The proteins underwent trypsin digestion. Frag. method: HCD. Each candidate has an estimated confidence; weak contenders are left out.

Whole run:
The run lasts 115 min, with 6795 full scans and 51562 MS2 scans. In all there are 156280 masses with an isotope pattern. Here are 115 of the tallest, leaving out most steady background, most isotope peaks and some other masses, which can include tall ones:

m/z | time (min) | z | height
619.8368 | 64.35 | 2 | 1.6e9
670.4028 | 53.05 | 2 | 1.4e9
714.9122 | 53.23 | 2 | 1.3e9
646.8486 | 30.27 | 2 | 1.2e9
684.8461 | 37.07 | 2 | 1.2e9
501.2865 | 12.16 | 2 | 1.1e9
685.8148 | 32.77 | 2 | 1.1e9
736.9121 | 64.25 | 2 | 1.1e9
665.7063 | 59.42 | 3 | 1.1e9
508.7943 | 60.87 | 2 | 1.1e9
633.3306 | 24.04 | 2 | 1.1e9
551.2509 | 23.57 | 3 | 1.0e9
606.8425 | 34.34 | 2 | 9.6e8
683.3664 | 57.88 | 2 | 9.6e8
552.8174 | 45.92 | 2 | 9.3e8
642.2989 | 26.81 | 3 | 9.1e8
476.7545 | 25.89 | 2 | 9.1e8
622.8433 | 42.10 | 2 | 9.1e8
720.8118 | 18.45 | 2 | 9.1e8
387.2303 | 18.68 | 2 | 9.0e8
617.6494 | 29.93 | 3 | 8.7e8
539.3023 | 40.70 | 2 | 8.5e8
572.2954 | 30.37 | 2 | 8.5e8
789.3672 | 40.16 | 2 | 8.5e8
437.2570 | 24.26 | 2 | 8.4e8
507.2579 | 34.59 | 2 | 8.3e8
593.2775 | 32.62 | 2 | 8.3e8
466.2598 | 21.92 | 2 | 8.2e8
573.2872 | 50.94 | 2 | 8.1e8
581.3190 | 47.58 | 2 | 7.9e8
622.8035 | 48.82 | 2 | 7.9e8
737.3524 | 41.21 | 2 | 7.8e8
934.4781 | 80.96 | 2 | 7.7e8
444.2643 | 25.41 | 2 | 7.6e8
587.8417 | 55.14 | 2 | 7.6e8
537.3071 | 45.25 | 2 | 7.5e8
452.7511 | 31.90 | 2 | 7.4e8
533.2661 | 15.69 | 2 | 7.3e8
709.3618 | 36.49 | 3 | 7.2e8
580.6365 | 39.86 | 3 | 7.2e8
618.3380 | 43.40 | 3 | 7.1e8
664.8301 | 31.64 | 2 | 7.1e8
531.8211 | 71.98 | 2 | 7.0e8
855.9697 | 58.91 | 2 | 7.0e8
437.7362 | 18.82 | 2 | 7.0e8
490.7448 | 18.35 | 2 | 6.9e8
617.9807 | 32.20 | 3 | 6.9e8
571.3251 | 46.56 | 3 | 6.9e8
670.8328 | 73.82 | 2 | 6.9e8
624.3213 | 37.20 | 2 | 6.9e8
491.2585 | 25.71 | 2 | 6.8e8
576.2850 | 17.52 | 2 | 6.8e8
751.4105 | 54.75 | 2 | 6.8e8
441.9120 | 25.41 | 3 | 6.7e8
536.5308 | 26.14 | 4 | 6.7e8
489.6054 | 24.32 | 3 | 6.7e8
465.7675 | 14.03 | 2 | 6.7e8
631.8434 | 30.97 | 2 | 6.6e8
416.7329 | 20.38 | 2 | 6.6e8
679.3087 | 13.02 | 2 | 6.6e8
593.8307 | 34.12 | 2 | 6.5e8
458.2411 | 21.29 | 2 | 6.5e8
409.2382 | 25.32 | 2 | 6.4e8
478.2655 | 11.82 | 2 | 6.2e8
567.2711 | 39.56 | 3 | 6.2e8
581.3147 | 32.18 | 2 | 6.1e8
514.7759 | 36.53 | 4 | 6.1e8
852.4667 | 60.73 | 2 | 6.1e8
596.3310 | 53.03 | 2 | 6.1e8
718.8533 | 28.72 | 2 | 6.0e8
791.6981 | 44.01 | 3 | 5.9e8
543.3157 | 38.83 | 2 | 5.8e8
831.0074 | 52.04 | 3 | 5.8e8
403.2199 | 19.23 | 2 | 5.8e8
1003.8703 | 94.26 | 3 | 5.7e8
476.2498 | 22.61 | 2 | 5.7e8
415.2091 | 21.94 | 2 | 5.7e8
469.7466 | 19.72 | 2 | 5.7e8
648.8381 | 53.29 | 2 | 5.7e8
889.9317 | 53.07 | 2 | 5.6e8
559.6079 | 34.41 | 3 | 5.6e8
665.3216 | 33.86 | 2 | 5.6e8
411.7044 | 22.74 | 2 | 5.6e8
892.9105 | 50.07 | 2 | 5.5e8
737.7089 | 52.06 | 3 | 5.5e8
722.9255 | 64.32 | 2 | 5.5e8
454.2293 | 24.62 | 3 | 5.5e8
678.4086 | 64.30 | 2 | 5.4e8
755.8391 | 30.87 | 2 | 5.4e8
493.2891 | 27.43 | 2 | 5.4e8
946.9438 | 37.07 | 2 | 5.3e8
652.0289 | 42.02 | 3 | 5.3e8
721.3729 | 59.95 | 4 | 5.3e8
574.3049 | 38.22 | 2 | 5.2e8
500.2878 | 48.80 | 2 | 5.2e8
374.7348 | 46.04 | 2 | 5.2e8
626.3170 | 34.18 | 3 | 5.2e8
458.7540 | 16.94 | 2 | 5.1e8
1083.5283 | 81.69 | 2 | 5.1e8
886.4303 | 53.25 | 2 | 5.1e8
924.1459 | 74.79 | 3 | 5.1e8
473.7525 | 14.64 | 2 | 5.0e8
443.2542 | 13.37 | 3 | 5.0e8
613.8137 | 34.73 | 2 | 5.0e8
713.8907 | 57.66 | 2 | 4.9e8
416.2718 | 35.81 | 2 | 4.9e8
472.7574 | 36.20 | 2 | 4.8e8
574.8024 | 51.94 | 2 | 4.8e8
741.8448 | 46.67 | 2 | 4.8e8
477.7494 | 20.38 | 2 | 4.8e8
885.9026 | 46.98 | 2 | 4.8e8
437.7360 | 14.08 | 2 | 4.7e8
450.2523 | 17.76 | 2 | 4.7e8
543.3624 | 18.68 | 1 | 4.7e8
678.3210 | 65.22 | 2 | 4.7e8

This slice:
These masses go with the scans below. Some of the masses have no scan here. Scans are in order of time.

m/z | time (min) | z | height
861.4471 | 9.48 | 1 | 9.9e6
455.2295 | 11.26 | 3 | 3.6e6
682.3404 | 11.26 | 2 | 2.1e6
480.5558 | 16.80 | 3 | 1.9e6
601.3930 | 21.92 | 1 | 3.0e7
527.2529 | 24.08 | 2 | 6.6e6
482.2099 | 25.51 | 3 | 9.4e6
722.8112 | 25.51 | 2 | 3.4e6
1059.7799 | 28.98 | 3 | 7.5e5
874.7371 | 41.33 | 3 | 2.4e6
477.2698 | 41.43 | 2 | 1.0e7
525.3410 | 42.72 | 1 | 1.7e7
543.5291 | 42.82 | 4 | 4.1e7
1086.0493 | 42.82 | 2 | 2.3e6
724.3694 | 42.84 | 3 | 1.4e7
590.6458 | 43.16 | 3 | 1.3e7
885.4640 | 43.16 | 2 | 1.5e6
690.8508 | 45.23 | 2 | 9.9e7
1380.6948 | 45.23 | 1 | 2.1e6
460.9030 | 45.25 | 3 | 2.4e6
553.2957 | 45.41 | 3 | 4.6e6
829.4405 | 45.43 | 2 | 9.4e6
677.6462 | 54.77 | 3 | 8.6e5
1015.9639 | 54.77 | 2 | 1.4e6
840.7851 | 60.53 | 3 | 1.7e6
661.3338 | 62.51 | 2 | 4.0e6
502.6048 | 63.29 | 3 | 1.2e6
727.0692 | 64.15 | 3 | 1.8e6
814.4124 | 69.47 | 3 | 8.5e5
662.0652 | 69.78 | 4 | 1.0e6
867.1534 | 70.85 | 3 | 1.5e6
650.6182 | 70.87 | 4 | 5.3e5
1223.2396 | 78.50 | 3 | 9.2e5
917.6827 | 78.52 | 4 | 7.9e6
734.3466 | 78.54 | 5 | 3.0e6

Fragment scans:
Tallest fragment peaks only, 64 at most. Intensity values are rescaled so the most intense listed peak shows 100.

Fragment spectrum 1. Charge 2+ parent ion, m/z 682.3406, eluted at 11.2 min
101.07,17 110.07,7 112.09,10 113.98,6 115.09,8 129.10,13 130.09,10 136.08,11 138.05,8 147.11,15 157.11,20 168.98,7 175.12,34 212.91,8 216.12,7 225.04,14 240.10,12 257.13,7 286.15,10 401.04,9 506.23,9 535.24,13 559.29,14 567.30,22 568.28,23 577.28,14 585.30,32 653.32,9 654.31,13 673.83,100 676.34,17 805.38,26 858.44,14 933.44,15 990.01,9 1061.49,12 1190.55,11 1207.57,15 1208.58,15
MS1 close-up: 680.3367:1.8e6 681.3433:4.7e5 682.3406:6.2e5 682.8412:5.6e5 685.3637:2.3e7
Ions assigned:
| m/z | ion |
|---|---|
| 175.12 | y1 +R |
| 559.29 | y4 +QQQ |
| 858.44 | y7 +AVE |
| 1207.57 | y10 +GYE |
| 506.23 | b4 |
| 577.28 | b5 +A |
| 676.34 | b6 +V |
| 805.38 | b7 +E |
| 933.44 | b8 +Q |
| 1061.49 | b9 +Q |
| 157.11 | y1-18 |
| 286.15 | y2-17 |
| 1190.55 | y10-17 |
| 673.83 | precursor-17^2 |
| 101.07 | imm Q |
| 112.09 | imm R-17 |
| 136.08 | imm Y |
| 1208.58 | y10 isotope |
Sequence: RGYEAVEQQQR (99%)

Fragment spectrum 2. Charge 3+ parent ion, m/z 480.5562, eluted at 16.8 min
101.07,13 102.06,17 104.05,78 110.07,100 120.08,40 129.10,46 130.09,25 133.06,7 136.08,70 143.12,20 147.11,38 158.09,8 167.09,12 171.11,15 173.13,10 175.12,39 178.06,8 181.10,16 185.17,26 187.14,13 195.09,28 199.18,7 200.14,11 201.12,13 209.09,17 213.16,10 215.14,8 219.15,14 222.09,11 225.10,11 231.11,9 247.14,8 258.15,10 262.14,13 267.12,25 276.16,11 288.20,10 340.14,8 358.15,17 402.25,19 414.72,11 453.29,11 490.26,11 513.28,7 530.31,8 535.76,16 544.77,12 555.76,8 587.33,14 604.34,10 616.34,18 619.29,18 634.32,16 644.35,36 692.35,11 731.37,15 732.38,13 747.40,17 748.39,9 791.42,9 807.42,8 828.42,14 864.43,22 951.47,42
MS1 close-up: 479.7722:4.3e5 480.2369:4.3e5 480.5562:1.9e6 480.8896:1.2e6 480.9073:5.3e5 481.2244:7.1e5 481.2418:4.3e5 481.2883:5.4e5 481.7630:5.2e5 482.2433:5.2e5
Ions assigned:
| m/z | ion |
|---|---|
| 175.12 | y1 +R |
| 288.20 | y2 +I |
| 402.25 | y3 +N |
| 530.31 | y4 +Q |
| 587.33 | y5 +G |
| 644.35 | y6 +G |
| 807.42 | y7 +Y |
| 864.43 | y8 +G |
| 951.47 | y9 +S |
| 544.77 | y10^2 +H |
| 158.09 | y1-17 |
| 513.28 | y4-17 |
| 535.76 | y10-18^2 |
| 267.12 | a2 |
| 167.09 | internal GH-28 |
| 195.09 | internal GH |
| 225.10 | internal HS |
| 358.15 | internal YGH |
| 101.07 | imm Q |
| 104.05 | imm M |
| 110.07 | imm H |
| 136.08 | imm Y |
Sequence: MYGHSGYGGQNIR (99%)

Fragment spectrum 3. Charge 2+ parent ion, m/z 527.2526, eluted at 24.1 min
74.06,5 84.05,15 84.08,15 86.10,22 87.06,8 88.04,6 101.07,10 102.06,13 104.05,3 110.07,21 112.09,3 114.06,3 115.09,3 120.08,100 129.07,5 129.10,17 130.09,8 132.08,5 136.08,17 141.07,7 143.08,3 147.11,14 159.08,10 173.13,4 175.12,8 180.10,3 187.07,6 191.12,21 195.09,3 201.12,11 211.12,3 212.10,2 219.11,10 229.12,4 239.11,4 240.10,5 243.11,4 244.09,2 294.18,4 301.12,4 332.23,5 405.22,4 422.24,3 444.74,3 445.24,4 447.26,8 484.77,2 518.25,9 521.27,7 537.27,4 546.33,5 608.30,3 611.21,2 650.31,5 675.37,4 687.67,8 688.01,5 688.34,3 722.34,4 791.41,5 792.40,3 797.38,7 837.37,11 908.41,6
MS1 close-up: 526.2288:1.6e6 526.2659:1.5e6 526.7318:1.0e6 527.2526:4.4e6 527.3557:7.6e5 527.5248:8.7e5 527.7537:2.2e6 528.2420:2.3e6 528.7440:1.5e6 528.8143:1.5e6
Ions assigned:
| m/z | ion |
|---|---|
| 175.12 | y1 +R |
| 521.27 | y5 |
| 650.31 | y6 +E |
| 797.38 | y7 +F |
| 908.41 | y8-17 |
| 239.11 | b2-18 |
| 240.10 | b2-17 |
| 101.07 | a1 |
| 518.25 | precursor-18^2 |
| 74.06 | imm T |
| 84.05 | imm E-18 |
| 102.06 | imm E |
| 112.09 | imm R-17 |
| 120.08 | imm F |
Sequence: QQFESASTR (80%)

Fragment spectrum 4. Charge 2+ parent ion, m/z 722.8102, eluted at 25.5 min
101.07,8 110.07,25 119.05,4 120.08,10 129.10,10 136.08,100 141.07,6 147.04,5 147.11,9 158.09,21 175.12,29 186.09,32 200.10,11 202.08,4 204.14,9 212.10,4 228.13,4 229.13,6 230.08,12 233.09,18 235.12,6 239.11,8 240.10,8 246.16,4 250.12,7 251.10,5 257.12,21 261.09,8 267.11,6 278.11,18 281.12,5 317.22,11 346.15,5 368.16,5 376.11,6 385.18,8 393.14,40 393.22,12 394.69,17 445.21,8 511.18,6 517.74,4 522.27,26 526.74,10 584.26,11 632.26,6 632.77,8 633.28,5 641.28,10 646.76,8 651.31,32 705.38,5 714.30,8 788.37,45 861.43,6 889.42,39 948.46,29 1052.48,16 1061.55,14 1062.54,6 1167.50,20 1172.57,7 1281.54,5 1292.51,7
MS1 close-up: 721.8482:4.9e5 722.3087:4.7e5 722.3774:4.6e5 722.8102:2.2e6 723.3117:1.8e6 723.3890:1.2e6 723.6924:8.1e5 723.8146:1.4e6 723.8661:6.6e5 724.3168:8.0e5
Ions assigned:
| m/z | ion |
|---|---|
| 175.12 | y1 +R |
| 246.16 | y2 +A |
| 393.22 | y3 +F |
| 522.27 | y4 +E |
| 651.31 | y5 +E |
| 788.37 | y6 +H |
| 394.69 | y6^2 |
| 889.42 | y7 +T |
| 445.21 | y7^2 |
| 1052.48 | y8 +Y |
| 526.74 | y8^2 |
| 1167.50 | y9 +D |
| 584.26 | y9^2 |
| 1281.54 | y10 +N |
| 641.28 | y10^2 |
| 278.11 | b2 +YN |
| 393.14 | b3 +D |
| 158.09 | y1-17 |
| 229.13 | y2-17 |
| 517.74 | y8-18^2 |
| 632.77 | y10-17^2 |
| 261.09 | b2-17 |
| 376.11 | b3-17 |
| 250.12 | a2 |
| 714.30 | precursor-17^2 |
| 202.08 | internal ND-28 |
| 230.08 | internal ND |
| 239.11 | internal TH |
| 267.11 | internal HE |
| 368.16 | internal THE |
| 110.07 | imm H |
| 120.08 | imm F |
| 136.08 | imm Y |
Sequence: YNDYTHEEFAR (99%)

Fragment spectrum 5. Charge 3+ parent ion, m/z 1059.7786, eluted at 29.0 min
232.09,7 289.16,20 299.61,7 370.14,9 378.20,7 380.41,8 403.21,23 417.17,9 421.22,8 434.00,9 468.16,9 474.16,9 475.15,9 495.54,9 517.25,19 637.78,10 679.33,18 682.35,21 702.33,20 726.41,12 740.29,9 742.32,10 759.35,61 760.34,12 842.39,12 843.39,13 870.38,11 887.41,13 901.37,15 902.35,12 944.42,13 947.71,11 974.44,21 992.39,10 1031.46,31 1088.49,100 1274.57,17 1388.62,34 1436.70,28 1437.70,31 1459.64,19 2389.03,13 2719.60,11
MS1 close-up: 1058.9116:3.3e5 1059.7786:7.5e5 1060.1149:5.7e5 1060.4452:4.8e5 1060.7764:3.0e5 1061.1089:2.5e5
Ions assigned:
| m/z | ion |
|---|---|
| 289.16 | y3 +GGR |
| 403.21 | y5 +GG |
| 517.25 | y6 +N |
| 702.33 | y8 +GQ |
| 759.35 | y9 +G |
| 887.41 | y10 +Q |
| 974.44 | y11 +S |
| 1031.46 | y12 +G |
| 1088.49 | y13 +G |
| 1274.57 | y14 +W |
| 637.78 | y14^2 |
| 1388.62 | y16 +GG |
| 1459.64 | y17 +A |
| 742.32 | y9-17 |
| 870.38 | y10-17 |
| 232.09 | internal SGS |
Sequence: SDSGSGQGGWGGQQGGNSNAGGWGGSQGGQNGGGGR (90%)

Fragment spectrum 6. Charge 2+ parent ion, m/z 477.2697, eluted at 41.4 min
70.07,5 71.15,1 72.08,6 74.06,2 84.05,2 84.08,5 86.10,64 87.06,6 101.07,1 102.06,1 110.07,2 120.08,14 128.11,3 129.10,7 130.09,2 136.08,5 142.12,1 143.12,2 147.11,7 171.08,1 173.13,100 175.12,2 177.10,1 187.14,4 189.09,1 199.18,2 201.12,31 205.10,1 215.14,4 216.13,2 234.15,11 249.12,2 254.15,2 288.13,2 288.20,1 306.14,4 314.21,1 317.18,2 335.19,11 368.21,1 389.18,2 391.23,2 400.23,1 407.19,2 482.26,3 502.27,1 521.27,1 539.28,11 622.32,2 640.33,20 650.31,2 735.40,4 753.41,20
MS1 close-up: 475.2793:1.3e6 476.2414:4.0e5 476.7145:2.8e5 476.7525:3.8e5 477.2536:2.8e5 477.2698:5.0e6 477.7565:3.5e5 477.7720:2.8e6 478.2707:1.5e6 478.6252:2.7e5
Ions assigned:
| m/z | ion |
|---|---|
| 147.11 | y1 +K |
| 234.15 | y2 +S |
| 335.19 | y3 +T |
| 482.26 | y4 +F |
| 539.28 | y5 +G |
| 640.33 | y6 +T |
| 753.41 | y7 +L |
| 201.12 | b2 +SL |
| 314.21 | b3 +L |
| 129.10 | y1-18 |
| 130.09 | y1-17 |
| 216.13 | y2-18 |
| 317.18 | y3-18 |
| 521.27 | y5-18 |
| 622.32 | y6-18 |
| 735.40 | y7-18 |
| 368.21 | y7-18^2 |
| 173.13 | a2 |
| 171.08 | internal TS-18 |
| 177.10 | internal GF-28 |
| 187.14 | internal LT-28 |
| 189.09 | internal TS |
| 205.10 | internal GF |
| 215.14 | internal LT |
| 249.12 | internal FT |
| 288.13 | internal TGF-18 |
| 306.14 | internal TGF |
| 407.19 | internal TGFT |
| 74.06 | imm T |
| 84.08 | imm K-17 |
| 86.10 | imm L/I |
| 120.08 | imm F |
Sequence: SLLTGFTSK (99%)

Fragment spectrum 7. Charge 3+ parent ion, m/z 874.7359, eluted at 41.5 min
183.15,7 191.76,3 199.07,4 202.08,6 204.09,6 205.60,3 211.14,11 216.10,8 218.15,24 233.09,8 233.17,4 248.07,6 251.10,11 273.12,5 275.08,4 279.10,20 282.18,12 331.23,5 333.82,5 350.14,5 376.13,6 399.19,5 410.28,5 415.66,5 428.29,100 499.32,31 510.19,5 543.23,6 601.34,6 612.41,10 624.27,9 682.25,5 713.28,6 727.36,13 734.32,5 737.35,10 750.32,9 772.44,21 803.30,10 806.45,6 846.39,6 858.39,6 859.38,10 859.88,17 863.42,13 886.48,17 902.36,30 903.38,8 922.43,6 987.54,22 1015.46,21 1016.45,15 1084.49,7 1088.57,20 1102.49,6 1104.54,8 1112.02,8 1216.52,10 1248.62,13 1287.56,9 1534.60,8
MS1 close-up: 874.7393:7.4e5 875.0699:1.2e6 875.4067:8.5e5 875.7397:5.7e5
Ions assigned:
| m/z | ion |
|---|---|
| 218.15 | y2 +AK |
| 331.23 | y3 +L |
| 428.29 | y4 +P |
| 499.32 | y5 +A |
| 612.41 | y6 +L |
| 772.44 | y7 +C[+57.0215] |
| 886.48 | y8 +N |
| 987.54 | y9 +T |
| 1088.57 | y10 +T |
| 1248.62 | y11 +C[+57.0215] |
| 279.10 | b2 +YD |
| 350.14 | b3 +A |
| 803.30 | b7 |
| 902.36 | b8 +V |
| 1015.46 | b9 +I |
| 1102.49 | b10 +S |
| 1216.52 | b11 +N |
| 1287.56 | b12 +A |
| 1534.60 | b14 +SC[+57.0215] |
| 410.28 | y4-18 |
| 1084.49 | b10-18 |
| 543.23 | b10-17^2 |
| 251.10 | a2 |
| 183.15 | internal PL-28 |
| 202.08 | internal SN |
| 211.14 | internal PL |
| 216.10 | internal TN |
| 248.07 | internal SC[+57.0215] |
| 273.12 | internal ASN |
| 275.08 | internal NC[+57.0215] |
| 282.18 | internal LAP |
| 376.13 | internal TNC[+57.0215] |
Sequence: YDASNDHVISNASC[+57.0215]TTNC[+57.0215]LAPLAK (99%)

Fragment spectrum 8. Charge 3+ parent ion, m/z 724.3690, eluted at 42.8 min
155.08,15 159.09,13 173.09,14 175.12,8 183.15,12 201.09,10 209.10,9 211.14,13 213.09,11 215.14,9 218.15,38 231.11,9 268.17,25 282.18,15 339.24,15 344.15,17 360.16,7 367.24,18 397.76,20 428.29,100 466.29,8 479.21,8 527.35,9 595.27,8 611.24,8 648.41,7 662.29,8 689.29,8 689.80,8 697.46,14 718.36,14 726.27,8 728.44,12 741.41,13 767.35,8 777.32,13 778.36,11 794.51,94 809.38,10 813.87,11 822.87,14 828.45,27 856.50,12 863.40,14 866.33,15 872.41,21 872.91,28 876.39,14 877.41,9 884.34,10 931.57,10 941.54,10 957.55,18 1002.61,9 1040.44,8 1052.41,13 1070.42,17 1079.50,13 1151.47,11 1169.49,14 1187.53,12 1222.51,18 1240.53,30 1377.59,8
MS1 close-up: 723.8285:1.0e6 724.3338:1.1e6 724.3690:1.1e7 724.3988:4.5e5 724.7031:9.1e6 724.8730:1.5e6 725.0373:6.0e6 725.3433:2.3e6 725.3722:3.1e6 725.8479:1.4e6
Ions assigned:
| m/z | ion |
|---|---|
| 218.15 | y2 +AK |
| 428.29 | y4 +PL |
| 527.35 | y5 +V |
| 697.46 | y7 +GL |
| 794.51 | y8 +P |
| 397.76 | y8^2 |
| 931.57 | y9 +H |
| 466.29 | y9^2 |
| 1002.61 | y10 +A |
| 201.09 | b2 +EA |
| 611.24 | b6 |
| 726.27 | b7 +D |
| 884.34 | b9 +GT |
| 1070.42 | b10 +W |
| 1169.49 | b11 +V |
| 1240.53 | b12 +A |
| 1377.59 | b13 +H |
| 822.87 | b16^2 +PGL |
| 872.41 | b17^2 +V |
| 866.33 | b9-18 |
| 1052.41 | b10-18 |
| 1151.47 | b11-18 |
| 1222.51 | b12-18 |
| 813.87 | b16-18^2 |
| 863.40 | b17-18^2 |
| 173.09 | a2 |
| 718.36 | precursor-18^3 |
| 155.08 | internal PG |
| 183.15 | internal PL-28 |
| 209.10 | internal AH |
| 211.14 | internal PL |
| 268.17 | internal PGL |
| 282.18 | internal PLA |
| 367.24 | internal PGLV |
| 159.09 | imm W |
| 872.91 | b17^2 isotope |
Sequence: EATDGHDGTWVAHPGLVPLAK (99%)
Apparently also in the isolation window: IDDYISPITGEPK [z=2] - b3 344.15, y7 741.41, y8 828.45, y9 941.54

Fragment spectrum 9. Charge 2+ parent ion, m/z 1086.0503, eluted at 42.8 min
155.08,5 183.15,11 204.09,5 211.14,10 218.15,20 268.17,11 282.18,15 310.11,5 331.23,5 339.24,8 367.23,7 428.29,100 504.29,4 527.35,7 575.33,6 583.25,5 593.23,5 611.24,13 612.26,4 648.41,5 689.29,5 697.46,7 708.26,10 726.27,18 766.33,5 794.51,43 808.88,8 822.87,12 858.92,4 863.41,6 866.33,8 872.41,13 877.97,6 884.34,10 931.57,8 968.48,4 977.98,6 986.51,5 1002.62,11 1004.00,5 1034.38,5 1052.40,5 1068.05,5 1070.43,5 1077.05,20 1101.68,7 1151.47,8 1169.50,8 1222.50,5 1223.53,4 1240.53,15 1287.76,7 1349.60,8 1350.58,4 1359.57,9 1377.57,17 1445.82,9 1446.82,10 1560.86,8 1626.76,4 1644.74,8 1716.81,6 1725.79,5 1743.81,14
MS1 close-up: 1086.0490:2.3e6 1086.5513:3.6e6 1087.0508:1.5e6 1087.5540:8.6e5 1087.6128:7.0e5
Same neutral mass as scan 8, in a different charge state and at about the same time. Recurring here: that scan's b17^2, y2, y4, y5, y7, y8, y9 and y10.
Ions assigned:
| m/z | ion |
|---|---|
| 218.15 | y2 +AK |
| 331.23 | y3 +L |
| 428.29 | y4 +P |
| 527.35 | y5 +V |
| 697.46 | y7 +GL |
| 794.51 | y8 +P |
| 931.57 | y9 +H |
| 1002.62 | y10 +A |
| 1101.68 | y11 +V |
| 1287.76 | y12 +W |
| 1445.82 | y14 +GT |
| 1560.86 | y15 +D |
| 877.97 | y17^2 +GH |
| 611.24 | b6 |
| 726.27 | b7 +D |
| 884.34 | b9 +GT |
| 1070.43 | b10 +W |
| 1169.50 | b11 +V |
| 1240.53 | b12 +A |
| 1377.57 | b13 +H |
| 689.29 | b13^2 |
| 766.33 | b15^2 +PG |
| 1644.74 | b16 +L |
| 822.87 | b16^2 |
| 1743.81 | b17 +V |
| 872.41 | b17^2 |
| 593.23 | b6-18 |
| 708.26 | b7-18 |
| 866.33 | b9-18 |
| 1052.40 | b10-18 |
| 1151.47 | b11-18 |
| 1222.50 | b12-18 |
| 1359.57 | b13-18 |
| 1626.76 | b16-18 |
| 1725.79 | b17-18 |
| 863.41 | b17-18^2 |
| 968.48 | b19-18^2 |
| 1004.00 | b20-18^2 |
| 583.25 | a6 |
| 1349.60 | a13 |
| 1077.05 | precursor-18^2 |
| 155.08 | internal PG |
| 183.15 | internal PL-28 |
| 211.14 | internal PL |
| 268.17 | internal PGL |
| 282.18 | internal PLA |
| 310.11 | internal DGH |
| 367.23 | internal PGLV |
| 1446.82 | y14 isotope |
Sequence: EATDGHDGTWVAHPGLVPLAK (99%)

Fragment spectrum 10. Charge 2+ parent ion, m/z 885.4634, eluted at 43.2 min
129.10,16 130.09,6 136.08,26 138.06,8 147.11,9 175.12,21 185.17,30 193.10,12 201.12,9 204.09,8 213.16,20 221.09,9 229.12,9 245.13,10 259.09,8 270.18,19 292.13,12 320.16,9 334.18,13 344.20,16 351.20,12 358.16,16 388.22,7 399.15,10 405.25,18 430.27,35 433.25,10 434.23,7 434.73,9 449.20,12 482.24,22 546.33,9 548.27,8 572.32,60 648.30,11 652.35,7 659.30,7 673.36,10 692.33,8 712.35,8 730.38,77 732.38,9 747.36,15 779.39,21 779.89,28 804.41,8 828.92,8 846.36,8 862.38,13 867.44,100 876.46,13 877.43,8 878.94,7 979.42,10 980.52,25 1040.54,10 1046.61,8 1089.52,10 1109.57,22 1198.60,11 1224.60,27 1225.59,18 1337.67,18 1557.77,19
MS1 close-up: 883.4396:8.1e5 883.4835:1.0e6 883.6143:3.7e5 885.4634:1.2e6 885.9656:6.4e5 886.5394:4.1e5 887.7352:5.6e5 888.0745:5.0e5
Ions assigned:
| m/z | ion |
|---|---|
| 175.12 | y1 +R |
| 388.22 | y3 +VN |
| 572.32 | y5 +PS |
| 673.36 | y6 +T |
| 730.38 | y7 +G |
| 867.44 | y8 +H |
| 434.23 | y8^2 |
| 980.52 | y9 +I |
| 1109.57 | y10 +E |
| 1224.60 | y11 +D |
| 1337.67 | y12 +L |
| 1557.77 | y14 +GY |
| 779.39 | y14^2 |
| 828.92 | y15^2 +V |
| 213.16 | b2 +LV |
| 270.18 | b3 +G |
| 433.25 | b4 +Y |
| 546.33 | b5 +L |
| 1040.54 | b9 |
| 1198.60 | b11 +GT |
| 732.38 | b14-18^2 |
| 185.17 | a2 |
| 405.25 | a4 |
| 876.46 | precursor-18^2 |
| 193.10 | internal GY-28 |
| 201.12 | internal LD-28 |
| 221.09 | internal GY |
| 229.12 | internal LD |
| 320.16 | internal VGY |
| 334.18 | internal GYL |
| 358.16 | internal LDE |
| 449.20 | internal GYLD |
| 136.08 | imm Y |
| 779.89 | y14^2 isotope |
Sequence: LVGYLDEIHGTPSVNR (99%)

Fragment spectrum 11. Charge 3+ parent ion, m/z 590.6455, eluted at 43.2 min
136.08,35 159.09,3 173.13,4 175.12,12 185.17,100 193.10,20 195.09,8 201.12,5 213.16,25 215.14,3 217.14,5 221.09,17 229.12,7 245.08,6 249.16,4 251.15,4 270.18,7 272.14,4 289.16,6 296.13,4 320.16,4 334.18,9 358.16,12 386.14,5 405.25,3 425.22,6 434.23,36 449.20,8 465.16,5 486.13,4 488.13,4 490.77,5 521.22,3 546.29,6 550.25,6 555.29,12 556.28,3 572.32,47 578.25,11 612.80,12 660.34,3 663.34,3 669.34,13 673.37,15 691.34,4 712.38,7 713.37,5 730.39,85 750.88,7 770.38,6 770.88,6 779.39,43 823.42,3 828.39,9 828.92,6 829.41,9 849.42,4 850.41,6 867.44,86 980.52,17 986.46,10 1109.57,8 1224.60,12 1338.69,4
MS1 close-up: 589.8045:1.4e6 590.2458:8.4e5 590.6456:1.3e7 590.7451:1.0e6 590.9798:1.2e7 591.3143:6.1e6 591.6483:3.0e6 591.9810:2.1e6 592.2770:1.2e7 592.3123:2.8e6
The same neutral mass as scan 10, in a different charge state and at about the same time. The peaks in common include scan 10's y7, y8, y8^2, y9, y10, y11, y14^2 and y15^2.
Ions assigned:
| m/z | ion |
|---|---|
| 175.12 | y1 +R |
| 289.16 | y2 +N |
| 572.32 | y5 +PSV |
| 673.37 | y6 +T |
| 730.39 | y7 +G |
| 867.44 | y8 +H |
| 434.23 | y8^2 |
| 980.52 | y9 +I |
| 490.77 | y9^2 |
| 1109.57 | y10 +E |
| 555.29 | y10^2 |
| 1224.60 | y11 +D |
| 612.80 | y11^2 |
| 669.34 | y12^2 +L |
| 750.88 | y13^2 +Y |
| 779.39 | y14^2 +G |
| 828.92 | y15^2 +V |
| 213.16 | b2 +LV |
| 270.18 | b3 +G |
| 272.14 | y2-17 |
| 712.38 | y7-18 |
| 850.41 | y8-17 |
| 425.22 | y8-18^2 |
| 546.29 | y10-18^2 |
| 660.34 | y12-18^2 |
| 770.38 | y14-18^2 |
| 185.17 | a2 |
| 193.10 | internal GY-28 |
| 195.09 | internal HG |
| 201.12 | internal LD-28 |
| 221.09 | internal GY |
| 229.12 | internal LD |
| 245.08 | internal DE |
| 251.15 | internal IH |
| 296.13 | internal HGT |
| 320.16 | internal VGY |
| 334.18 | internal GYL |
| 358.16 | internal LDE |
| 449.20 | internal GYLD |
| 521.22 | internal YLDE |
| 136.08 | imm Y |
| 770.88 | y14-18^2 isotope |
Sequence: LVGYLDEIHGTPSVNR (99%)

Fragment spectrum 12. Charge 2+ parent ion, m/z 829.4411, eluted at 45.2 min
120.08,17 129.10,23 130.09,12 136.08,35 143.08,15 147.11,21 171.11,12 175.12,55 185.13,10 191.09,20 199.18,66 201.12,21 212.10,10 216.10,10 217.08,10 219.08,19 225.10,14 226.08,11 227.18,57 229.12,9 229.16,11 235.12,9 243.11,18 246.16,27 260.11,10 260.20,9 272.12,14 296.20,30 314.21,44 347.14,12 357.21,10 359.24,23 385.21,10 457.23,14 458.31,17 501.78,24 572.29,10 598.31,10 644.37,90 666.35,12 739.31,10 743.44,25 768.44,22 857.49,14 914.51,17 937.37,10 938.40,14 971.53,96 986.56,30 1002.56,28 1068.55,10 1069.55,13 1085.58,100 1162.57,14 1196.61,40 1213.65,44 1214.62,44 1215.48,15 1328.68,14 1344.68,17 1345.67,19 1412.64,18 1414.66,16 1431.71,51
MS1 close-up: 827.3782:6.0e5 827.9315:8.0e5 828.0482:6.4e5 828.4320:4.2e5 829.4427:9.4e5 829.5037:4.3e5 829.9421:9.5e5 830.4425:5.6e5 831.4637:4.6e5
Ions assigned:
| m/z | ion |
|---|---|
| 175.12 | y1 +R |
| 246.16 | y2 +A |
| 359.24 | y3 +L |
| 458.31 | y4 +V |
| 644.37 | y6 +GE |
| 743.44 | y7 +V |
| 857.49 | y8 +N |
| 914.51 | y9 +G |
| 971.53 | y10 +G |
| 1085.58 | y11 +N |
| 1213.65 | y12 +Q |
| 1344.68 | y13 +M |
| 1431.71 | y14 +S |
| 227.18 | b2 +II |
| 314.21 | b3 +S |
| 1068.55 | y11-17 |
| 1196.61 | y12-17 |
| 598.31 | y12-18^2 |
| 1414.66 | y14-17 |
| 296.20 | b3-18 |
| 199.18 | a2 |
| 185.13 | internal LA |
| 191.09 | internal SM-28 |
| 201.12 | internal IS |
| 219.08 | internal SM |
| 229.12 | internal EV |
| 243.11 | internal QN |
| 260.11 | internal MQ |
| 347.14 | internal SMQ |
| 385.21 | internal VGEV |
| 1069.55 | y11-17 isotope |
Sequence: IISMQNGGNVGEVLAR (99%)

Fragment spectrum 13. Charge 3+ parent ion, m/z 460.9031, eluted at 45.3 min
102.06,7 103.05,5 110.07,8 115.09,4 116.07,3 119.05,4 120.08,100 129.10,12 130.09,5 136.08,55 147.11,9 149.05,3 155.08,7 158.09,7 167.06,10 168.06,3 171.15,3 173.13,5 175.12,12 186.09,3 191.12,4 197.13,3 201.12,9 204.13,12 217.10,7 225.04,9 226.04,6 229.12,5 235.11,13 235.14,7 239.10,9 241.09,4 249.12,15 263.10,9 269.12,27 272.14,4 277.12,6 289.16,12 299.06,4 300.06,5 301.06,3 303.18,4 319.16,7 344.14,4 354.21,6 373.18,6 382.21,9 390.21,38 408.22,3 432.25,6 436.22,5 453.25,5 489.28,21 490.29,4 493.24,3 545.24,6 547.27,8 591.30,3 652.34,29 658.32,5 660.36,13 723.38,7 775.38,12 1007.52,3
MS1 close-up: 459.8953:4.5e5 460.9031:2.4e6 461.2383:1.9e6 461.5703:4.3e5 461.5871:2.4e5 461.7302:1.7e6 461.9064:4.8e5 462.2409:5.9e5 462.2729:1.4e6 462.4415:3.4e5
Ions assigned:
| m/z | ion |
|---|---|
| 175.12 | y1 +R |
| 289.16 | y3 +GG |
| 390.21 | y4 +T |
| 489.28 | y5 +V |
| 652.34 | y6 +Y |
| 723.38 | y7 +A |
| 1007.52 | y10 +GNL |
| 277.12 | b2 +FE |
| 545.24 | b5 +PGN |
| 658.32 | b6 +L |
| 158.09 | y1-17 |
| 272.14 | y3-17 |
| 373.18 | y4-17 |
| 249.12 | a2 |
| 155.08 | internal PG |
| 173.13 | internal VT-28 |
| 201.12 | internal VT |
| 235.11 | internal AY |
| 269.12 | internal PGN |
| 382.21 | internal PGNL |
| 453.25 | internal PGNLA |
| 102.06 | imm E |
| 120.08 | imm F |
| 136.08 | imm Y |
Sequence: FEPGNLAYVTGGR (99%)

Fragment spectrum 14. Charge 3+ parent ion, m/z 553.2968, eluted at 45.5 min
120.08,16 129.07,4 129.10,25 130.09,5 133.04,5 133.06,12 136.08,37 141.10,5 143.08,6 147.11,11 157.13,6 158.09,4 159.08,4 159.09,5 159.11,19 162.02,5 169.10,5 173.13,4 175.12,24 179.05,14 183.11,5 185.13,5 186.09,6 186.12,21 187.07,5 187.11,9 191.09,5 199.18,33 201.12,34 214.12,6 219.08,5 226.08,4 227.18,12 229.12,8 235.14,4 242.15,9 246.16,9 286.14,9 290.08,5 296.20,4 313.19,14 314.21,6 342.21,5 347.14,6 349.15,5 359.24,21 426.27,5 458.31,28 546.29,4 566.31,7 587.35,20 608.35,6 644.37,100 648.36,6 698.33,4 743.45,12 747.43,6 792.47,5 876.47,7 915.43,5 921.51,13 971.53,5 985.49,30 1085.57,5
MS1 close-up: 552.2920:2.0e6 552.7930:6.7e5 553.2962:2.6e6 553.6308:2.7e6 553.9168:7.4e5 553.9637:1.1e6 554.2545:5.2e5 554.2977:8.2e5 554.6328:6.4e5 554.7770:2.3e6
The same neutral mass as scan 12, at another charge and at about the same time. Recurring here: that scan's y1, y2, y3, y4, y6, y7, y10 and y11.
Ions assigned:
| m/z | ion |
|---|---|
| 175.12 | y1 +R |
| 246.16 | y2 +A |
| 359.24 | y3 +L |
| 458.31 | y4 +V |
| 587.35 | y5 +E |
| 644.37 | y6 +G |
| 743.45 | y7 +V |
| 971.53 | y10 +GGN |
| 1085.57 | y11 +N |
| 227.18 | b2 +II |
| 314.21 | b3 +S |
| 915.43 | b9 |
| 158.09 | y1-17 |
| 342.21 | y3-17 |
| 296.20 | b3-18 |
| 199.18 | a2 |
| 286.14 | internal VGE |
| 347.14 | internal SMQ |
Sequence: IISMQNGGNVGEVLAR (99%)

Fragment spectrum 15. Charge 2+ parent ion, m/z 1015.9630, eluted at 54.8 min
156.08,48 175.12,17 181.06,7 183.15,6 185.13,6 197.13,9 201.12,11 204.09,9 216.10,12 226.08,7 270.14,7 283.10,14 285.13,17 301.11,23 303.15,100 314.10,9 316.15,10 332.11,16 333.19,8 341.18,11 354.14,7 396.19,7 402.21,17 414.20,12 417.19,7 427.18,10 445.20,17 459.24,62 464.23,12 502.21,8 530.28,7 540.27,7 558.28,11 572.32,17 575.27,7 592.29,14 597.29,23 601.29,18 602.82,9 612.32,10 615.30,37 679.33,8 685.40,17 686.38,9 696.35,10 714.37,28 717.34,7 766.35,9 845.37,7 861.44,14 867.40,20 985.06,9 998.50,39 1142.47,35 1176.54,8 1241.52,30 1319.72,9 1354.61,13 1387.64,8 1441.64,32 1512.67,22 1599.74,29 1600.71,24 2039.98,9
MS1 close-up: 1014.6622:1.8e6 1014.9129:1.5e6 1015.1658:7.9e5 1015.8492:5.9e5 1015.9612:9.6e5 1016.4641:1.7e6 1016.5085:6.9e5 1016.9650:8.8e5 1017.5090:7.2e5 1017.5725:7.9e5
Ions assigned:
| m/z | ion |
|---|---|
| 333.19 | y2 +WK |
| 464.23 | y3 +M |
| 592.29 | y4 +Q |
| 679.33 | y5 +S |
| 766.35 | y6 +S |
| 867.40 | y7 +T |
| 1142.47 | y9 +C[+57.0215]D |
| 1241.52 | y10 +V |
| 1354.61 | y11 +L |
| 1441.64 | y12 +S |
| 1512.67 | y13 +A |
| 1599.74 | y14 +S |
| 575.27 | y4-17 |
| 301.11 | b4-18 |
| 414.20 | b5-18 |
Sequence: GSSSISASLVC[+57.0215]DTSSQMWK (99%)

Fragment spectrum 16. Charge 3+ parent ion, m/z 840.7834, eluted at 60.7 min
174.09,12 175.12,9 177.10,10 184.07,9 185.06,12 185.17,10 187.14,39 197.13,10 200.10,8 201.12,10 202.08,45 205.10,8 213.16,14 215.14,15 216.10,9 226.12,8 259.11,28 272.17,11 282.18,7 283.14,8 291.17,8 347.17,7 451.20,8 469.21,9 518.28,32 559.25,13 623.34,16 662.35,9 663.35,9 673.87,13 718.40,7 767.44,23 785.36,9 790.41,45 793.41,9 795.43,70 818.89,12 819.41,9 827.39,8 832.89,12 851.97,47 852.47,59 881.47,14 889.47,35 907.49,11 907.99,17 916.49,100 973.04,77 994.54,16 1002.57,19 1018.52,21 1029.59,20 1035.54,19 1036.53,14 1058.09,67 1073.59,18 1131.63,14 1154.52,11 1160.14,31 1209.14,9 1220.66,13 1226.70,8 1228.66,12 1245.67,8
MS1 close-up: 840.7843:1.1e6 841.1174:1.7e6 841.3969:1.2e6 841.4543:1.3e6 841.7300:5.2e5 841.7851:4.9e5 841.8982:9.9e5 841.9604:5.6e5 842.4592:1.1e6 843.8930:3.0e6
Ions assigned:
| m/z | ion |
|---|---|
| 175.12 | y1 +R |
| 272.17 | y2 +P |
| 1035.54 | y9 |
| 518.28 | y9^2 |
| 1245.67 | y11 +PI |
| 623.34 | y11^2 |
| 673.87 | y12^2 +T |
| 795.43 | y15^2 +GSV |
| 851.97 | y16^2 +I |
| 916.49 | y17^2 +E |
| 973.04 | y18^2 +I |
| 1029.59 | y19^2 +L |
| 1058.09 | y20^2 +G |
| 1131.63 | y21^2 +F |
| 1160.14 | y22^2 +G |
| 202.08 | b2 +NS |
| 259.11 | b3 +G |
| 793.41 | y7-17 |
| 1018.52 | y9-17 |
| 1228.66 | y11-17 |
| 907.49 | y17-18^2 |
| 907.99 | y17-17^2 |
| 184.07 | b2-18 |
| 185.06 | b2-17 |
| 559.25 | b6-17 |
| 174.09 | a2 |
| 177.10 | internal GF-28 |
| 201.12 | internal VT |
| 205.10 | internal GF |
| 226.12 | internal PQ |
| 852.47 | y16^2 isotope |
Sequence: NSGFGLIEIGSVTPIPQPGNNRPR (99%)

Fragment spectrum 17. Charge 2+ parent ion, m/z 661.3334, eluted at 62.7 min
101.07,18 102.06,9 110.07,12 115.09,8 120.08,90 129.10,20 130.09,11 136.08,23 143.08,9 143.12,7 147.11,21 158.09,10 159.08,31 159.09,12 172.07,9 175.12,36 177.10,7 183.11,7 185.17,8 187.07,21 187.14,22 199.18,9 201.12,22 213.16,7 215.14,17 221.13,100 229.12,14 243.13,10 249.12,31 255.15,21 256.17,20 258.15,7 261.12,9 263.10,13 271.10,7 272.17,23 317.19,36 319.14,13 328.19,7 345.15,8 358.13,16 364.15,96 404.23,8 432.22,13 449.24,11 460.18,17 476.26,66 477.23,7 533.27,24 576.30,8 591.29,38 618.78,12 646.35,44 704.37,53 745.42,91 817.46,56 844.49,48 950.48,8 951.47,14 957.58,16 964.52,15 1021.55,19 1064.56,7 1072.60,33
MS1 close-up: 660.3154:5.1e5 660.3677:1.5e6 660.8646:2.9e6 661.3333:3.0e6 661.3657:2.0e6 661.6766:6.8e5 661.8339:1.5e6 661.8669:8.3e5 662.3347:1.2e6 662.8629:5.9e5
Ions assigned:
| m/z | ion |
|---|---|
| 175.12 | y1 +R |
| 272.17 | y2 +P |
| 476.26 | y4 +GF |
| 591.29 | y5 +D |
| 704.37 | y6 +I |
| 817.46 | y7 +L |
| 964.52 | y8 +F |
| 1021.55 | y9 +G |
| 187.07 | b2 +DA |
| 158.09 | y1-17 |
| 255.15 | y2-17 |
| 159.08 | a2 |
| 319.14 | internal NGF |
| 120.08 | imm F |
Sequence: DANGFLIDGFPR (99%)
Apparently also in the isolation window: TFDLVVLTDAAR [z=2] - b2 249.12, y3 317.19, b3 364.15, y4 432.22, y5 533.27, b5 576.30, y6 646.35, y7 745.42, y8 844.49, y9 957.58, y10 1072.60

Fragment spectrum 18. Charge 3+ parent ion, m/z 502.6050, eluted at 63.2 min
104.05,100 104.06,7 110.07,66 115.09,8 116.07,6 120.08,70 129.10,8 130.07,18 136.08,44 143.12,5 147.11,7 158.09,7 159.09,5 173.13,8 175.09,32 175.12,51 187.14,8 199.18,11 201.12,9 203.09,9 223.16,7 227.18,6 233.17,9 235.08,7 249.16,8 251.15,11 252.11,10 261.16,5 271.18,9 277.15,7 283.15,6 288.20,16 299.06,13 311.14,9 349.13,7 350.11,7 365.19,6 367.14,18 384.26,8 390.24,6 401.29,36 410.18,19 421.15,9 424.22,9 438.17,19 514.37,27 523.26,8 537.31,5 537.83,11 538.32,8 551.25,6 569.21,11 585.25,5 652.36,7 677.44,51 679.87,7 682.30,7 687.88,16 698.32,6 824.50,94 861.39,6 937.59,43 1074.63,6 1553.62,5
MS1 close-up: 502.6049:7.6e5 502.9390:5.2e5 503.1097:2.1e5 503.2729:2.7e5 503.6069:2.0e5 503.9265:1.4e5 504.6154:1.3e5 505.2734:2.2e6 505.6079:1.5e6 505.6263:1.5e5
Ions assigned:
| m/z | ion |
|---|---|
| 175.12 | y1 +R |
| 288.20 | y2 +I |
| 401.29 | y3 +L |
| 514.37 | y4 +I |
| 677.44 | y5 +Y |
| 824.50 | y6 +F |
| 937.59 | y7 +L |
| 537.83 | y8^2 +H |
| 652.36 | y10^2 +DN |
| 687.88 | y11^2 +A |
| 203.09 | b2 +MA |
| 569.21 | b5 +DNH |
| 682.30 | b6 +L |
| 158.09 | y1-17 |
| 271.18 | y2-17 |
| 384.26 | y3-17 |
| 175.09 | a2 |
| 199.18 | internal IL-28 |
| 223.16 | internal HL-28 |
| 227.18 | internal IL |
| 233.17 | internal LF-28 |
| 249.16 | internal YI-28 |
| 251.15 | internal HL |
| 252.11 | internal NH |
| 261.16 | internal LF |
| 277.15 | internal YI |
| 283.15 | internal FY-28 |
| 311.14 | internal FY |
| 365.19 | internal NHL |
| 367.14 | internal DNH |
| 424.22 | internal LFY |
| 438.17 | internal ADNH |
| 537.31 | internal LFYI |
| 104.05 | imm M |
| 110.07 | imm H |
| 120.08 | imm F |
| 136.08 | imm Y |
Sequence: MADNHLFYILIR (99%)

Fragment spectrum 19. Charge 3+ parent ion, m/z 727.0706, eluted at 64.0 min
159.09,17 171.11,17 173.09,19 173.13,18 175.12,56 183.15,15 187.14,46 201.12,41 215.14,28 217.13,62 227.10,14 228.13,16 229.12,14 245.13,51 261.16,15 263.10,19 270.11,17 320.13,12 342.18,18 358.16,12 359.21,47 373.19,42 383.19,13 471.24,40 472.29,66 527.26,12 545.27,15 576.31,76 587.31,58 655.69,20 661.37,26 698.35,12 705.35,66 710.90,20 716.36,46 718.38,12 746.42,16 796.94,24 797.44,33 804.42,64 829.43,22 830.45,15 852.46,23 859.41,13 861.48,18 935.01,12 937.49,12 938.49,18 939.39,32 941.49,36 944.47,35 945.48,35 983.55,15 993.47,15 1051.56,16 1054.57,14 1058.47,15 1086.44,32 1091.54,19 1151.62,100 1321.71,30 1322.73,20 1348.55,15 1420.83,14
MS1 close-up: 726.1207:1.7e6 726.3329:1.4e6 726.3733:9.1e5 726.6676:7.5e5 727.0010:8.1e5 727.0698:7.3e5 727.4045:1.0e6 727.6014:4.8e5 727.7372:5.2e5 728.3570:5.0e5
Ions assigned:
| m/z | ion |
|---|---|
| 175.12 | y1 +R |
| 705.35 | y6 |
| 804.42 | y7 +V |
| 941.49 | y8 +H |
| 471.24 | y8^2 |
| 1054.57 | y9 +L |
| 1151.62 | y10 +P |
| 576.31 | y10^2 |
| 1321.71 | y12 +GL |
| 661.37 | y12^2 |
| 710.90 | y13^2 +V |
| 746.42 | y14^2 +A |
| 796.94 | y15^2 +T |
| 655.69 | y18^3 +PFQ |
| 215.14 | b2 +LT |
| 587.31 | b5 +PFQ |
| 852.46 | y16-17^2 |
| 187.14 | a2 |
| 171.11 | internal AV |
| 173.09 | internal TA |
| 201.12 | internal LD-28 |
| 217.13 | internal PF-28 |
| 228.13 | internal NL |
| 229.12 | internal LD |
| 245.13 | internal PF |
| 373.19 | internal PFQ |
| 545.27 | internal PFQTA |
| 797.44 | y15^2 isotope |
Sequence: LTPFQTAVGLPLHVSTNLDR (99%)
Apparently also in the isolation window: GAEHGIDSDGFFDLEDLPSR [z=3] - y3 359.21, y4 472.29, y6 716.36, b10 939.39, y8 944.47, y9 1091.54, b13 1348.55

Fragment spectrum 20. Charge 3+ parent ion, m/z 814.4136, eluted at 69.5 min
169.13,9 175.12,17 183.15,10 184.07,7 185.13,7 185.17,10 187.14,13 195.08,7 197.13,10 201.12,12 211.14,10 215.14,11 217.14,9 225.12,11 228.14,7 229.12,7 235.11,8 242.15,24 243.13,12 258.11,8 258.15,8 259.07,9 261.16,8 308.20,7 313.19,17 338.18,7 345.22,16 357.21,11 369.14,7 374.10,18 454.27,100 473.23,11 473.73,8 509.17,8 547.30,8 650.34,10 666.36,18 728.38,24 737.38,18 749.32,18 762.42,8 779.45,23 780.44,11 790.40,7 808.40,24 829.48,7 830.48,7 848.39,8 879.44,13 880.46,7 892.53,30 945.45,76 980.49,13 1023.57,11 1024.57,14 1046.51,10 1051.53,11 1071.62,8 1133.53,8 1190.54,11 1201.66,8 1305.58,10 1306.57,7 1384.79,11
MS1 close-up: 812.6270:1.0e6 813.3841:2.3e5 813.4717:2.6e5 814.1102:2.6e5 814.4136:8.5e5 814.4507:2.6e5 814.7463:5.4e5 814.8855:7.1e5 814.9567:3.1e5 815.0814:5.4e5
Ions assigned:
| m/z | ion |
|---|---|
| 175.12 | y1 +R |
| 345.22 | y3 +IG |
| 749.32 | y6 +C[+57.0215]ED |
| 848.39 | y7 +V |
| 945.45 | y8 +P |
| 473.23 | y8^2 |
| 1046.51 | y9 +T |
| 1133.53 | y10 +S |
| 1190.54 | y11 +G |
| 1305.58 | y12 +D |
| 201.12 | b2 +SL |
| 338.18 | b3 +H |
| 666.36 | b6 +TNL |
| 779.45 | b7 +L |
| 892.53 | b8 +L |
| 1023.57 | b9 +M |
| 879.44 | y16-18^2 |
| 762.42 | b7-17 |
| 808.40 | precursor-18^3 |
Sequence: SLHTNLLLMLDGSTPVC[+57.0215]EDIGR (99%)

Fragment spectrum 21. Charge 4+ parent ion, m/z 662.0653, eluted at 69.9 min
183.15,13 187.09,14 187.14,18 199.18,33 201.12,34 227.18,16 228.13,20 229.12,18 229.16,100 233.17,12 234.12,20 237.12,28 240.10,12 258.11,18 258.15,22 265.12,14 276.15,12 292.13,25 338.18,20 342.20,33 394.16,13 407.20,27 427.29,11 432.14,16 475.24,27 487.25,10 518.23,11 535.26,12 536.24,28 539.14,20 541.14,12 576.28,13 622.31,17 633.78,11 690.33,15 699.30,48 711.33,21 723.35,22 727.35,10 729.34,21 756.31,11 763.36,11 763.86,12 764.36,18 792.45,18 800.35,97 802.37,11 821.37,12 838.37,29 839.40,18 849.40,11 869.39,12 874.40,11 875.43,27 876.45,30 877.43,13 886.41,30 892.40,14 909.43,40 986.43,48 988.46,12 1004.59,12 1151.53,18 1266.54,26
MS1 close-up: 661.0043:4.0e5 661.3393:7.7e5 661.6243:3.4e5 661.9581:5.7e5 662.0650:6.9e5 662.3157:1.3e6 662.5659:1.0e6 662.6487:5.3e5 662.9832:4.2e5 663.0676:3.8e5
Ions assigned:
| m/z | ion |
|---|---|
| 338.18 | y2 +YR |
| 475.24 | y3 +H |
| 622.31 | y4 +F |
| 723.35 | y5 +T |
| 838.37 | y6 +D |
| 909.43 | y7 +A |
| 1151.53 | y9 +NQ |
| 576.28 | y9^2 |
| 1266.54 | y10 +D |
| 633.78 | y10^2 |
| 690.33 | y11^2 +L |
| 763.86 | y12^2 +F |
| 877.43 | y14^2 +LN |
| 258.11 | b2 +QE |
| 729.34 | b6 |
| 892.40 | b7 +Y |
| 821.37 | y6-17 |
| 240.10 | b2-18 |
| 711.33 | b6-18 |
| 874.40 | b7-18 |
| 988.46 | b8-17 |
| 764.36 | y12^2 isotope |
Sequence: QEITEQYLNFLDNQADTFHYR (99%)
Apparently also in the isolation window: ILDINSDDLWTYEMEK [z=3] - b2 227.18, y2 276.15, b3 342.20, y3 407.20, y4 536.24, y5 699.30, y6 800.35, y7 986.43

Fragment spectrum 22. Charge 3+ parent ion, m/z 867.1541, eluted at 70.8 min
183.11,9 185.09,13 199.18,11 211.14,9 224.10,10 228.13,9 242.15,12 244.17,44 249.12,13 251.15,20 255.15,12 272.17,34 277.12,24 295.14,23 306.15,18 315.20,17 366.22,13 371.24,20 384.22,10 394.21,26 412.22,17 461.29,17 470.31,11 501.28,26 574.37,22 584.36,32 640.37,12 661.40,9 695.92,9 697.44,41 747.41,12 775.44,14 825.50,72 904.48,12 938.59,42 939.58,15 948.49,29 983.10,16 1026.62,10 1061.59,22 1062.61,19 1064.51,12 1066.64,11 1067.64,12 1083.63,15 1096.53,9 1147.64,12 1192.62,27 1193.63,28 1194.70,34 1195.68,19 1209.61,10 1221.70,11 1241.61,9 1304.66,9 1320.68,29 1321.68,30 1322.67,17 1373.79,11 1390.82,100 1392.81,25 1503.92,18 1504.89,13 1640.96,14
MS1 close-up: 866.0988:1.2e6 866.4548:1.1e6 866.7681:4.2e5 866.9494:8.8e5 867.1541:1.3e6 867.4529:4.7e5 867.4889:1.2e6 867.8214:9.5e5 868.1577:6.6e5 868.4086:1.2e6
Ions assigned:
| m/z | ion |
|---|---|
| 272.17 | y2 +PR |
| 371.24 | y3 +V |
| 470.31 | y4 +V |
| 584.36 | y5 +N |
| 697.44 | y6 +L |
| 825.50 | y7 +Q |
| 938.59 | y8 +I |
| 1066.64 | y9 +Q |
| 1194.70 | y11 +GA |
| 1390.82 | y13 +PV |
| 695.92 | y13^2 |
| 1503.92 | y14 +L |
| 1640.96 | y15 +H |
| 1147.64 | y21^2 |
| 306.15 | b3 +SAF |
| 1096.53 | b10 |
| 1209.61 | b11 +L |
| 255.15 | y2-17 |
| 461.29 | y8-17^2 |
| 1373.79 | y13-17 |
| 1192.62 | b11-17 |
| 185.09 | internal SP |
| 211.14 | internal PL |
| 228.13 | internal LN |
| 242.15 | internal QI |
| 249.12 | internal FE-28 |
| 251.15 | internal IH |
| 277.12 | internal FE |
| 412.22 | internal NSPL |
| 574.37 | internal PLIHL |
| 1067.64 | y9 isotope |
| 1193.63 | b11-17 isotope |
Sequence: SAFENSPLIHLPVGAQIQLNVVPR (99%)

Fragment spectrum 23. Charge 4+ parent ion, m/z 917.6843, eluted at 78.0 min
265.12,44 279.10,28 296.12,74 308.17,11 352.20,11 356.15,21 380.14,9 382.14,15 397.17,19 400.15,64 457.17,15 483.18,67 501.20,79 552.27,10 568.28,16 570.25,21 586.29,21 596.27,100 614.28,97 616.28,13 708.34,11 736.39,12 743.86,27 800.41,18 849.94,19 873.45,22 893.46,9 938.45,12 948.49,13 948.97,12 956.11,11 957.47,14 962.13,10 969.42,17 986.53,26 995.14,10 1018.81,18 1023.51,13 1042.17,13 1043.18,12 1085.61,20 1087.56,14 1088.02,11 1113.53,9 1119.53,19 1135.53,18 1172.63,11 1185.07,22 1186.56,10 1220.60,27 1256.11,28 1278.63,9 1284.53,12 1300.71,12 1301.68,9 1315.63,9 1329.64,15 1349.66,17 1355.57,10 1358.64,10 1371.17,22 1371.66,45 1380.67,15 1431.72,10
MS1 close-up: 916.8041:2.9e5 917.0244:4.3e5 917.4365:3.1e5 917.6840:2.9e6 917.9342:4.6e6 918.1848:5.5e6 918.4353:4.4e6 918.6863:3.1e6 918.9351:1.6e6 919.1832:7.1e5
Ions assigned:
| m/z | ion |
|---|---|
| 296.12 | y2 +YN |
| 397.17 | y3 +T |
| 1018.81 | y27^3 |
| 400.15 | b3 +MMH |
| 501.20 | b4 +T |
| 614.28 | b5 +I |
| 969.42 | b8 +PEE |
| 1278.63 | b11 +PVL |
| 1349.66 | b12 +A |
| 743.86 | b13^2 +H |
| 800.41 | b14^2 +I |
| 849.94 | b15^2 +V |
| 893.46 | b16^2 +S |
| 1042.17 | b28^3 |
| 279.10 | y2-17 |
| 380.14 | y3-17 |
| 382.14 | b3-18 |
| 483.18 | b4-18 |
| 596.27 | b5-18 |
| 948.97 | b17-17^2 |
| 586.29 | a5 |
| 265.12 | internal TY |
| 308.17 | internal HVA |
| 352.20 | internal HTI |
| 356.15 | internal PEE |
| 552.27 | internal PEEPV |
Sequence: MMHTIPEEPVLAHIVSQMENESNQHVAAFTYN (90%)

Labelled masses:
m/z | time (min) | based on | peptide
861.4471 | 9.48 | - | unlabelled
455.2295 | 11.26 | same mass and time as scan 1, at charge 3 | RGYEAVEQQQR
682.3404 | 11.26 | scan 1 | RGYEAVEQQQR
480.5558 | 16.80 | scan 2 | MYGHSGYGGQNIR
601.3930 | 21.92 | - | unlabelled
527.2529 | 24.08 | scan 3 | QQFESASTR (uncertain)
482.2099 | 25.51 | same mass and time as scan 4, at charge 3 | YNDYTHEEFAR
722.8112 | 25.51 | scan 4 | YNDYTHEEFAR
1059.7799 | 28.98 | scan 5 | SDSGSGQGGWGGQQGGNSNAGGWGGSQGGQNGGGGR
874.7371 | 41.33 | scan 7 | YDASNDHVISNASC[+57.0215]TTNC[+57.0215]LAPLAK
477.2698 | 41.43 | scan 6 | SLLTGFTSK
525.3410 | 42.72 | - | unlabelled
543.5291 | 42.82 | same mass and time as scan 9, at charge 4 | EATDGHDGTWVAHPGLVPLAK
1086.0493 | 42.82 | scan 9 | EATDGHDGTWVAHPGLVPLAK
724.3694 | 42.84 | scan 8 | EATDGHDGTWVAHPGLVPLAK
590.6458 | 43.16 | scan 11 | LVGYLDEIHGTPSVNR
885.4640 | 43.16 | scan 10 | LVGYLDEIHGTPSVNR
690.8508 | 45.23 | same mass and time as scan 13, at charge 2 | FEPGNLAYVTGGR
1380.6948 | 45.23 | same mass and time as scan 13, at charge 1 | FEPGNLAYVTGGR
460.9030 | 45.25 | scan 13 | FEPGNLAYVTGGR
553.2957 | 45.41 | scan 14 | IISMQNGGNVGEVLAR
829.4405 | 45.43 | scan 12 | IISMQNGGNVGEVLAR
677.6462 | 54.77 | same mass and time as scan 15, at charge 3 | GSSSISASLVC[+57.0215]DTSSQMWK
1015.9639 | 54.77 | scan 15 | GSSSISASLVC[+57.0215]DTSSQMWK
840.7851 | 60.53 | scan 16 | NSGFGLIEIGSVTPIPQPGNNRPR
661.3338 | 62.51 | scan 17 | DANGFLIDGFPR
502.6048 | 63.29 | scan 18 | MADNHLFYILIR
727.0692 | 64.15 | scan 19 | LTPFQTAVGLPLHVSTNLDR
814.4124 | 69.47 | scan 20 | SLHTNLLLMLDGSTPVC[+57.0215]EDIGR
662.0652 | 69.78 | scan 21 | QEITEQYLNFLDNQADTFHYR
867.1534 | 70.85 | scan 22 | SAFENSPLIHLPVGAQIQLNVVPR
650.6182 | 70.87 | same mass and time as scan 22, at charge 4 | SAFENSPLIHLPVGAQIQLNVVPR
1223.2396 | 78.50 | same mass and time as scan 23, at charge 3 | MMHTIPEEPVLAHIVSQMENESNQHVAAFTYN
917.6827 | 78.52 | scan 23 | MMHTIPEEPVLAHIVSQMENESNQHVAAFTYN
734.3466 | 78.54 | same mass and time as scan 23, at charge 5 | MMHTIPEEPVLAHIVSQMENESNQHVAAFTYN